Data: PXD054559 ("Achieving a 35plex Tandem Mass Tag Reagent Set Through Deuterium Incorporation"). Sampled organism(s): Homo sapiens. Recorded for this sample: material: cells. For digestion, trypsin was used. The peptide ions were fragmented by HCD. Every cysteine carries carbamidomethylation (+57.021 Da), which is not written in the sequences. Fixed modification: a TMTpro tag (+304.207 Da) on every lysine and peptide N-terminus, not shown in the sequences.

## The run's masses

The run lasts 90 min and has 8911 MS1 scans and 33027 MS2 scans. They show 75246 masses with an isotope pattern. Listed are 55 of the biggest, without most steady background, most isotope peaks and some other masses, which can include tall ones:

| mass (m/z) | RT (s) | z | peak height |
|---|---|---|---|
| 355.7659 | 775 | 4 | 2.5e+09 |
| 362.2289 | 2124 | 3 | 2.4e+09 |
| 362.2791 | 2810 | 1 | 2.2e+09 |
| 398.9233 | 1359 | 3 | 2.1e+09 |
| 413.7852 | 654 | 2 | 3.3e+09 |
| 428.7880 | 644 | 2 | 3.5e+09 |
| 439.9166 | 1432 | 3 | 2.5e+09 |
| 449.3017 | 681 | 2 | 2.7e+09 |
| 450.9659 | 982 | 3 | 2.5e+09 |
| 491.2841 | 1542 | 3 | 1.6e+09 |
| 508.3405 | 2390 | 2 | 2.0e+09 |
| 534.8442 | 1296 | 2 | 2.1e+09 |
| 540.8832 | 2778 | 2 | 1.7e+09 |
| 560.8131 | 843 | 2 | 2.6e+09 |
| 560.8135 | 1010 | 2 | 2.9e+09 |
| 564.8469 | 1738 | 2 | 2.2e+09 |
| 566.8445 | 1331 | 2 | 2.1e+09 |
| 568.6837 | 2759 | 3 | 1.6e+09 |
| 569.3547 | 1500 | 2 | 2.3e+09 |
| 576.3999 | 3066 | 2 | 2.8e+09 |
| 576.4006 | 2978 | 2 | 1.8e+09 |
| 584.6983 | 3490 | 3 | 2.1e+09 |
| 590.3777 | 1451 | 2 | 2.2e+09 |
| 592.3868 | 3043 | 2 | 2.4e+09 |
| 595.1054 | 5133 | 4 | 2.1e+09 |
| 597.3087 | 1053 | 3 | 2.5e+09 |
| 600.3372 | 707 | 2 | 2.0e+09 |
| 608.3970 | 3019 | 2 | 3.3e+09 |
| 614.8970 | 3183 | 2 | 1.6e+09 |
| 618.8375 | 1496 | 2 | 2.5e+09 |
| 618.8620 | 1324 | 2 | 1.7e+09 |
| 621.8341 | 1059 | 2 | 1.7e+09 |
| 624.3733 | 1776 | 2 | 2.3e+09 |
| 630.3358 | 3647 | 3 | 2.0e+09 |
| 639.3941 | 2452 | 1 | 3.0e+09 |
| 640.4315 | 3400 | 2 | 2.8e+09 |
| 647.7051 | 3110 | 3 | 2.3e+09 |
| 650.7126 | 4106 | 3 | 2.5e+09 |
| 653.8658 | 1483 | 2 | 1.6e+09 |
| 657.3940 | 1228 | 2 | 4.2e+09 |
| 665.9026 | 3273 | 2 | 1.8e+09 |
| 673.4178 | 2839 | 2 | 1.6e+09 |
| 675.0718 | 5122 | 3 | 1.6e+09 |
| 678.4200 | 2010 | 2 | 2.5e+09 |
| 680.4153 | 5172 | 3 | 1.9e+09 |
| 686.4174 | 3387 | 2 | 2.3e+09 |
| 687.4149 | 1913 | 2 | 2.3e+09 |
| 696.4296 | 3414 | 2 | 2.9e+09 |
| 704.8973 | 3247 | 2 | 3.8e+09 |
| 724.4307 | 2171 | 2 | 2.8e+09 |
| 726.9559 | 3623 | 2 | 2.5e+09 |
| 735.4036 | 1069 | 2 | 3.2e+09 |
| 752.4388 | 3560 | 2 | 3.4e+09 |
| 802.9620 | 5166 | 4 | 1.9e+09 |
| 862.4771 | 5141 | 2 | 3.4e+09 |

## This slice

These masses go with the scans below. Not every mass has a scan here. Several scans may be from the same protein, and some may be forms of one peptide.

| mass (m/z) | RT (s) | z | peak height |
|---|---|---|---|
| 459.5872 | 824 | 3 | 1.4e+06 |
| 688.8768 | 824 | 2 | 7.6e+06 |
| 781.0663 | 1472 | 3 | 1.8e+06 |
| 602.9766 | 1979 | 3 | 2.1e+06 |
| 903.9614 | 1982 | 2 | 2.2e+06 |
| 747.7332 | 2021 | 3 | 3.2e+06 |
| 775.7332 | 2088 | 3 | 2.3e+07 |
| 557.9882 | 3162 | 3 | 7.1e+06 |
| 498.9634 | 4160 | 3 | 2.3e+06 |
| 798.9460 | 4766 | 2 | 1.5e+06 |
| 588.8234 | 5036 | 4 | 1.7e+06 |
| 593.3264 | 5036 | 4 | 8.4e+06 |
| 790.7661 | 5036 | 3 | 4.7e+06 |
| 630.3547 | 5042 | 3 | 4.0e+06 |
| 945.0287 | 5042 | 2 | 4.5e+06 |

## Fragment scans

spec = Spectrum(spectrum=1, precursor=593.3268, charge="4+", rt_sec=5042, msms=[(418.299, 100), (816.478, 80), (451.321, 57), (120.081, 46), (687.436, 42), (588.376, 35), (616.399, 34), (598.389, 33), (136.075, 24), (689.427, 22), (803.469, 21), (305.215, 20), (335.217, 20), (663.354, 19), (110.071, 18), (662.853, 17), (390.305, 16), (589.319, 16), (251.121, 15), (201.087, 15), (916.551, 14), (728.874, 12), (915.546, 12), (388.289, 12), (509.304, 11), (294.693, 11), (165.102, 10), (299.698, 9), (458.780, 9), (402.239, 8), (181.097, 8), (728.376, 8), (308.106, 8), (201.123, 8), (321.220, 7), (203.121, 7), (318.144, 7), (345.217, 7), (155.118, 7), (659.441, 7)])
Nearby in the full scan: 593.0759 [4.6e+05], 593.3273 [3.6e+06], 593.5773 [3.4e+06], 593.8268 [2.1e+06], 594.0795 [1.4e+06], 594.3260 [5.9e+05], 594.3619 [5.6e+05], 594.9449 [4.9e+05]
Fragment matches:
- y1, 451.321
- y2, 588.376
- y2++, 294.693
- y3, 689.427
- y3++, 345.217
- y4, 803.469
- y4++, 402.239
- y5, 916.551
- y5++, 458.780
- y6++, 509.304
- y7++, 589.319
- y8++, 662.853
- y9++, 728.376
- b1, 418.299
- b3, 616.399
- b4, 687.436
- b5, 816.478
- b6, 915.546
- b3-H2O, 598.389
- a1, 390.305
- a4, 659.441
- internal AE, 201.087
- internal FC, 308.106
- immonium H, 110.071
- immonium F, 120.081
- whole tag, 305.215
- y8++ isotope, 663.354
- y9++ isotope, 728.874
Assignment: LPTAEVMFCTLNTHK [99%]
Protein: PDZ domain-containing protein GIPC1 (GIPC1, O14908)

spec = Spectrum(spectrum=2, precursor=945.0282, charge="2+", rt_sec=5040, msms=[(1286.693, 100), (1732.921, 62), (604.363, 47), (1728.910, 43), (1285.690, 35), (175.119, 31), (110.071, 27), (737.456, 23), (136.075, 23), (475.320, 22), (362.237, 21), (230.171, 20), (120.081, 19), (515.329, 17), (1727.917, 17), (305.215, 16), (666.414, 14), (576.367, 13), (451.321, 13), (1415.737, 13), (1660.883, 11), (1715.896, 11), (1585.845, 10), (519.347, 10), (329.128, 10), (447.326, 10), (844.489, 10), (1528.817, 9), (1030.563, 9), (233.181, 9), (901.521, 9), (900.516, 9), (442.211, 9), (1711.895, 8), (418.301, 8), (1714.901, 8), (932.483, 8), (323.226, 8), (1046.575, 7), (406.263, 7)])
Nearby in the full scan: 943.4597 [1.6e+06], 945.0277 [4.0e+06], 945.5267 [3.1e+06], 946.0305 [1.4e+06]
Fragment matches:
- y1, 175.119
- y5, 515.329
- y8, 844.489
- y12, 1285.690
- b1, 362.237
- b2, 475.320
- b3, 604.363
- b6, 932.483
- a2, 447.326
- a3, 576.367
- internal PCA, 329.128
- internal PCAI, 442.211
- whole tag, 305.215
Assignment: GLEPCAISIEVLGAR [99%]
Protein: 1-phosphatidylinositol 4,5-bisphosphate phosphodiesterase gamma-1 (PLCG1, P19174)

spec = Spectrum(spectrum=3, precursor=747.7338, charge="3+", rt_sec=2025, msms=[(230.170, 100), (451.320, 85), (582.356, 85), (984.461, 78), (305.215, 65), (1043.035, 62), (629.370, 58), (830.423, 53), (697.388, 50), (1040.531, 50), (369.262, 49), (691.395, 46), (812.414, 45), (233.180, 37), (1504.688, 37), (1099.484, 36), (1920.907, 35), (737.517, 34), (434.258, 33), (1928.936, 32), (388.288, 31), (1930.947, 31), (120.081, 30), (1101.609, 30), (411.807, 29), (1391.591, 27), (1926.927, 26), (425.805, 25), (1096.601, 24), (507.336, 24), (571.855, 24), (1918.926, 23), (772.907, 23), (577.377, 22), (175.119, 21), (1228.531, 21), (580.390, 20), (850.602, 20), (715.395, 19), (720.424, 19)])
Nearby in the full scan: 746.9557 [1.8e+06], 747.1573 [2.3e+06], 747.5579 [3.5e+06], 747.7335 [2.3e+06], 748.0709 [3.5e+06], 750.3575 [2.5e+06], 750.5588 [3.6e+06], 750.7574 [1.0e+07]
Fragment matches:
- y1, 451.320
- y2, 582.356
- y3, 697.388
- y4, 812.414
- y6, 984.461
- y7, 1099.484
- y8, 1228.531
- y9, 1391.591
- y10, 1504.688
- b1, 737.517
- b1++, 369.262
- b2, 850.602
- b2++, 425.805
- b3++, 507.336
- b4++, 571.855
- b5++, 629.370
- b7++, 715.395
- b8++, 772.907
- b9++, 830.423
- whole tag, 305.215
Assignment: KIYEDGDDDMK [99%]
Protein: Calcyclin-binding protein (CACYBP, Q9HB71)

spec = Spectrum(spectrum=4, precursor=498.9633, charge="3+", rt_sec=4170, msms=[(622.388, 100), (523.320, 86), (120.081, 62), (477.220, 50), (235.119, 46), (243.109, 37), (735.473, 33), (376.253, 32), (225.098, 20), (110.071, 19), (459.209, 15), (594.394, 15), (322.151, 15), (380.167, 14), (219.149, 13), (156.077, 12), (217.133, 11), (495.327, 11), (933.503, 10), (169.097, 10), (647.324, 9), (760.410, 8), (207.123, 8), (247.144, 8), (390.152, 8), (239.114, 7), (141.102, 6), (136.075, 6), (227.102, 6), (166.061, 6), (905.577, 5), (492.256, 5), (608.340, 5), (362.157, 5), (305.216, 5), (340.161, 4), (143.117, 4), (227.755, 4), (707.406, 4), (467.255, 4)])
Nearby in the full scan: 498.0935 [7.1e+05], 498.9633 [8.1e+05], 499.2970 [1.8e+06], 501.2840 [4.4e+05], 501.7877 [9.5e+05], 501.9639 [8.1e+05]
Fragment matches:
- y1, 156.077
- y2, 243.109
- y3, 380.167
- y4, 477.220
- y4++, 239.114
- y6, 647.324
- y7, 760.410
- b1, 376.253
- b2, 523.320
- b3, 622.388
- b4, 735.473
- b6, 905.577
- y2-H2O, 225.098
- y3-H2O, 362.157
- y4-H2O, 459.209
- a2, 495.327
- a3, 594.394
- internal PH-CO, 207.123
- internal FV-CO, 219.149
- internal PH, 235.119
- internal FV, 247.144
- internal PHS, 322.151
- immonium H, 110.071
- immonium F, 120.081
- whole tag, 305.216
Assignment: AFVILGIPHSH [99%]
Protein: FAST kinase domain-containing protein 5, mitochondrial (FASTKD5, Q7L8L6)

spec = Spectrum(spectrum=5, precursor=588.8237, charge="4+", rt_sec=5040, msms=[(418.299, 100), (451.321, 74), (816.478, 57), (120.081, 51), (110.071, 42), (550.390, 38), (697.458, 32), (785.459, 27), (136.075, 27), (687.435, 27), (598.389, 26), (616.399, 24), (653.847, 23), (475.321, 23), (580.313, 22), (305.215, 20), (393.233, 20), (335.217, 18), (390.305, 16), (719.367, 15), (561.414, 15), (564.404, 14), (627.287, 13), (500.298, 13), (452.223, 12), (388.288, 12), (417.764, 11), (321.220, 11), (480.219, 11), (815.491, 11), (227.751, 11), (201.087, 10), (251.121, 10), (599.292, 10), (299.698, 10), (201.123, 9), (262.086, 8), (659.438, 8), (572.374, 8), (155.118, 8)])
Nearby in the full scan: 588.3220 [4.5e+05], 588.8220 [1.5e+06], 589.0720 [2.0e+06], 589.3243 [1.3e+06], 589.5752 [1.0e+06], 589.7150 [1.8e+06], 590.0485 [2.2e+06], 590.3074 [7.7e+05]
Compared with scan 1, the neutral mass is about 18.01 Da lighter. Shared peaks include scan 1's b1, b3, b4, b5 and y1. Shifted by that mass, divided by the ion's charge: that scan's y4 to 785.459, y4++ to 393.233, y6++ to 500.298, y7++ to 580.313, y8++ to 653.847.
Fragment matches:
- y1, 451.321
- y4, 785.459
- y4++, 393.233
- y6++, 500.298
- y7++, 580.313
- y8++, 653.847
- y9++, 719.367
- b1, 418.299
- b3, 616.399
- b4, 687.435
- b5, 816.478
- b3-H2O, 598.389
- a1, 390.305
- a4, 659.438
- internal AE, 201.087
- internal CT, 262.086
- immonium H, 110.071
- immonium F, 120.081
- whole tag, 305.215
Assignment: LPTAEVMFCTLNT[Dehydrated]HK [85%]
Protein: PDZ domain-containing protein GIPC1 (GIPC1, O14908)

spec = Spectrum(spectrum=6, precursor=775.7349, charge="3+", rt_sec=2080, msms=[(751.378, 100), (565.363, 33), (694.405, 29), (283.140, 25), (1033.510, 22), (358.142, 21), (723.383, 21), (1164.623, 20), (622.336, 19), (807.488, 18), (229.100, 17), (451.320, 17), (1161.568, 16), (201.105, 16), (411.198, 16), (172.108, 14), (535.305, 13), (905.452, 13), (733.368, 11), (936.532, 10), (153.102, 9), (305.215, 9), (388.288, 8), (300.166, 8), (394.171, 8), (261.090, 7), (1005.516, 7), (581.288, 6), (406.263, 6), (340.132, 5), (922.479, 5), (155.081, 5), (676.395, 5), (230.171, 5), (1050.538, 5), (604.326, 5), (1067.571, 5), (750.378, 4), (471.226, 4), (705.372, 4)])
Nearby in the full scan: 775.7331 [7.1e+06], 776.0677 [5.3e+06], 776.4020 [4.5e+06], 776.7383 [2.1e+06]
Fragment matches:
- y1, 451.320
- y2, 565.363
- y3, 694.405
- y4, 807.488
- y5, 936.532
- y6, 1067.571
- y7, 1164.623
- b1, 406.263
- b2, 535.305
- b3, 622.336
- b4, 751.378
- b6, 905.452
- b7, 1033.510
- b8, 1161.568
- y3-H2O, 676.395
- y6-NH3, 1050.538
- b3-H2O, 604.326
- b4-H2O, 733.368
- a4, 723.383
- a7, 1005.516
- internal PG, 155.081
- internal PM-CO, 201.105
- internal PM, 229.100
- internal ME, 261.090
- internal PGQ, 283.140
- internal PME-H2O, 340.132
- internal PME, 358.142
- internal PGQQ, 411.198
- internal PMEL, 471.226
- whole tag, 305.215
Assignment: TESEPGQQPMELENK [99%]
Protein: FAST kinase domain-containing protein 5, mitochondrial (FASTKD5, Q7L8L6)

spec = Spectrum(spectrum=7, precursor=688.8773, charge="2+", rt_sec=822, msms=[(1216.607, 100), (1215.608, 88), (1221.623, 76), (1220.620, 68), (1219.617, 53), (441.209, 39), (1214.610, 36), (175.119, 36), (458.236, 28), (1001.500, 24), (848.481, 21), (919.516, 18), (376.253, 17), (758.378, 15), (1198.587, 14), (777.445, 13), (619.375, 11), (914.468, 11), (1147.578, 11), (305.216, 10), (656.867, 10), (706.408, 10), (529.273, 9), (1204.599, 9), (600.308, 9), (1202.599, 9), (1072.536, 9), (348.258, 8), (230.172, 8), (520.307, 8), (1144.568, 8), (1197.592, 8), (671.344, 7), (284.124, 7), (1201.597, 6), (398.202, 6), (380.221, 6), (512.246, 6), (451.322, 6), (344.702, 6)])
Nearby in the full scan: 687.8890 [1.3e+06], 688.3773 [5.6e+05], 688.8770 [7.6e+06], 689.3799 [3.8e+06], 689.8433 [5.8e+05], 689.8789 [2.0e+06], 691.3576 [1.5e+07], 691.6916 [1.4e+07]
Fragment matches:
- y1, 175.119
- y4, 458.236
- y5, 529.273
- y6, 600.308
- y7, 671.344
- y8, 758.378
- y10, 914.468
- y11, 1001.500
- b1, 376.253
- b3, 520.307
- b4, 619.375
- b5, 706.408
- b6, 777.445
- b7, 848.481
- b8, 919.516
- y4-NH3, 441.209
- y5-NH3, 512.246
- a1, 348.258
- internal PGE, 284.124
- whole tag, 305.216
Assignment: ASGVSAAAPGER [99%]
Protein: Isoform 2 of Negative elongation factor B (NELFB, Q8WX92-2)

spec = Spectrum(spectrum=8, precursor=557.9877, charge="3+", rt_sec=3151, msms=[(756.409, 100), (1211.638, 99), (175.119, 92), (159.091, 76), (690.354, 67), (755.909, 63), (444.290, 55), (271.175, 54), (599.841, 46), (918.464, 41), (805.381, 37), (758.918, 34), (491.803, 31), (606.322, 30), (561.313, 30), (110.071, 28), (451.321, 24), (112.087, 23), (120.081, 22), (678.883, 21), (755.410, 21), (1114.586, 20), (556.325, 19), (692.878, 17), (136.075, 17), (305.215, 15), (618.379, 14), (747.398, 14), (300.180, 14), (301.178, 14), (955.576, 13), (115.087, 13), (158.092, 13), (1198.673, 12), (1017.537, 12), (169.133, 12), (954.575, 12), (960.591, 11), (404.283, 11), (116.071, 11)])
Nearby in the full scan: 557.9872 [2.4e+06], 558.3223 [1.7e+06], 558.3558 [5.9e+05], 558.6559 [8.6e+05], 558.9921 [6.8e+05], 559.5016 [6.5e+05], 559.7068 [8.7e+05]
Fragment matches:
- y1, 175.119
- y4, 561.313
- y5, 690.354
- y6, 805.381
- y7, 918.464
- y8, 1017.537
- y9, 1114.586
- y10, 1211.638
- y10++, 606.322
- b6++, 491.803
- b7++, 556.325
- b8, 1198.673
- b8++, 599.841
- b9++, 692.878
- y1-NH3, 158.092
- y2-NH3, 271.175
- immonium R-NH3, 112.087
- immonium W, 159.091
- whole tag, 305.215
Assignment: RPPVLDESWIR [99%]
Protein: SUN domain-containing protein 1 (SUN1, O94901)

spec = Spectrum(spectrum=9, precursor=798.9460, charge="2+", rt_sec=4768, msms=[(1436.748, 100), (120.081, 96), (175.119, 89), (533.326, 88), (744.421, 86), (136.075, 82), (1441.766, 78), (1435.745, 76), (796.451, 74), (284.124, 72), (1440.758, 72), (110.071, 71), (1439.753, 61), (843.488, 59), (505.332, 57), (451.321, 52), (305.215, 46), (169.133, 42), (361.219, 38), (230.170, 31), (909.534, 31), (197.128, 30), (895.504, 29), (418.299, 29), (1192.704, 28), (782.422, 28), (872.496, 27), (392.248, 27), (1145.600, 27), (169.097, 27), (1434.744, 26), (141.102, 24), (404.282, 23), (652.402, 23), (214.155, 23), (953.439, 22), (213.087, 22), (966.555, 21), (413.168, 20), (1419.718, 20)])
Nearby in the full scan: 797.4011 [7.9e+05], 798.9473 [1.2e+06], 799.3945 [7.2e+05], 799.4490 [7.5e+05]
Fragment matches:
- y1, 175.119
- y8, 872.496
- y10, 1145.600
- b4, 782.422
- b5, 895.504
- immonium F, 120.081
- whole tag, 305.215
Assignment: FCLGLLSNVNR [99%]
Protein: Mothers against decapentaplegic homolog 2 (SMAD2, Q15796) (or a close relative)

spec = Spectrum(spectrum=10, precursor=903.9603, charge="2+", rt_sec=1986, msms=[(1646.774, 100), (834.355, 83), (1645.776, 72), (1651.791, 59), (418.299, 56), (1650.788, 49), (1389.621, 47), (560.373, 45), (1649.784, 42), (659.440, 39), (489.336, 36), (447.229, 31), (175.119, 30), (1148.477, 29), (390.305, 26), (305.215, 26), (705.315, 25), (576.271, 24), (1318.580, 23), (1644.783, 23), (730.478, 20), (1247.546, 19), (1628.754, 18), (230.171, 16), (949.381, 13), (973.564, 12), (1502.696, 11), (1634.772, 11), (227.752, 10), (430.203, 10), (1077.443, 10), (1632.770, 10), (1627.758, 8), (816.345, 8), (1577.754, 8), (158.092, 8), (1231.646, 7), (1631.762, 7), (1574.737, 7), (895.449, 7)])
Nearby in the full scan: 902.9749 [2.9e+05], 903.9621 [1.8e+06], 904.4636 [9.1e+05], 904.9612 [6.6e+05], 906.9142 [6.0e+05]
Fragment matches:
- y1, 175.119
- y4, 447.229
- y5, 576.271
- y6, 705.315
- y7, 834.355
- y8, 949.381
- y9, 1077.443
- y10, 1148.477
- y11, 1247.546
- y12, 1318.580
- y13, 1389.621
- b1, 418.299
- b2, 489.336
- b3, 560.373
- b4, 659.440
- b5, 730.478
- b7, 973.564
- b9, 1231.646
- y1-NH3, 158.092
- y4-NH3, 430.203
- y7-H2O, 816.345
- a1, 390.305
- prec-NH3++, 895.449
- whole tag, 305.215
Assignment: LAAVAQDEEENASR [99%]
Protein: RANBP2-like and GRIP domain-containing protein 5/6 (RGPD5, Q99666)

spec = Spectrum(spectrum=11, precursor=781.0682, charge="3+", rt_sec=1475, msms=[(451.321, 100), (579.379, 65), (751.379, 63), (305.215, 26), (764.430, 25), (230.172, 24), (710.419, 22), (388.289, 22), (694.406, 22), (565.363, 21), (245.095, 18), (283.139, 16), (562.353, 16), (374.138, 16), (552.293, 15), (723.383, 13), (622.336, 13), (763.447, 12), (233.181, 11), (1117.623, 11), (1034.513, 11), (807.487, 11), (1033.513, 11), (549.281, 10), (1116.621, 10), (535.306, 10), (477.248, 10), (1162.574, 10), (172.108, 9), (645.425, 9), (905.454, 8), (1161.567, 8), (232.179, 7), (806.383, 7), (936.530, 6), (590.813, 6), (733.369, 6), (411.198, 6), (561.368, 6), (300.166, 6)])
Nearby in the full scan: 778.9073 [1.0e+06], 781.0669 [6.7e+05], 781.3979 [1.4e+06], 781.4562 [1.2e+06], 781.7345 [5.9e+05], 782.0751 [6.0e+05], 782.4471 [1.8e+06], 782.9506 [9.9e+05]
Compared with scan 6, the neutral mass is about 16.00 Da heavier. The peaks in common include that scan's b6, b7, b8, y1, y2, y3, y4 and y5.
Fragment matches:
- y1, 451.321
- y2, 565.363
- y3, 694.406
- y4, 807.487
- y5, 936.530
- y7++, 590.813
- b2, 535.306
- b3, 622.336
- b4, 751.379
- b6, 905.454
- b7, 1033.513
- b8, 1161.567
- y7-CH4SO, 1116.621
- b4-H2O, 733.369
- a4, 723.383
- internal PM[Oxidation], 245.095
- internal PGQ, 283.139
- internal PM[Oxidation]E, 374.138
- internal PGQQ, 411.198
- whole tag, 305.215
- b7 isotope, 1034.513
- y7-CH4SO isotope, 1117.623
- b8 isotope, 1162.574
Assignment: TESEPGQQPM[Oxidation]ELENK [99%]
Protein: FAST kinase domain-containing protein 5, mitochondrial (FASTKD5, Q7L8L6)

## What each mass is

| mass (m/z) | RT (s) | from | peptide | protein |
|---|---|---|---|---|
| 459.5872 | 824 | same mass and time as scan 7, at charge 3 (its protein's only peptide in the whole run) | ASGVSAAAPGER | NELFB (rests on one peptide) |
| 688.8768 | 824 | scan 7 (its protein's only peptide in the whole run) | ASGVSAAAPGER | NELFB (rests on one peptide) |
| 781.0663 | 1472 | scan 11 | TESEPGQQPM[Oxidation]ELENK | FASTKD5 |
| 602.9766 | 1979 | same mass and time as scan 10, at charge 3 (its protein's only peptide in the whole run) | LAAVAQDEEENASR | RGPD5 (rests on one peptide) |
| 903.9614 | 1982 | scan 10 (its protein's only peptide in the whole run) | LAAVAQDEEENASR | RGPD5 (rests on one peptide) |
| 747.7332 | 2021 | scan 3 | KIYEDGDDDMK | CACYBP |
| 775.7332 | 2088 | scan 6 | TESEPGQQPMELENK | FASTKD5 |
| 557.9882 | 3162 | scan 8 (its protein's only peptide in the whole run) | RPPVLDESWIR | SUN1 (rests on one peptide) |
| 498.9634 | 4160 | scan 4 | AFVILGIPHSH | FASTKD5 |
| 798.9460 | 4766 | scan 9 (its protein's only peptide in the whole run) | FCLGLLSNVNR | SMAD2 (or a close relative) (rests on one peptide) |
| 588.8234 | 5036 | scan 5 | LPTAEVMFCTLNT[Dehydrated]HK | GIPC1 |
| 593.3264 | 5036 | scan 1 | LPTAEVMFCTLNTHK | GIPC1 |
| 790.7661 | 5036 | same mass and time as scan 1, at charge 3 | LPTAEVMFCTLNTHK | GIPC1 |
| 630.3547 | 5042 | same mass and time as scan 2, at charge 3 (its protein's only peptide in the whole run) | GLEPCAISIEVLGAR | PLCG1 (rests on one peptide) |
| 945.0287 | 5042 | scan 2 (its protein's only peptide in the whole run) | GLEPCAISIEVLGAR | PLCG1 (rests on one peptide) |

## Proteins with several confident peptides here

- Scans 4, 6 and 11: 2 peptides of FAST kinase domain-containing protein 5, mitochondrial (FASTKD5, Q7L8L6). These scans cover residues 212-222 and 646-660 of its 764 residues.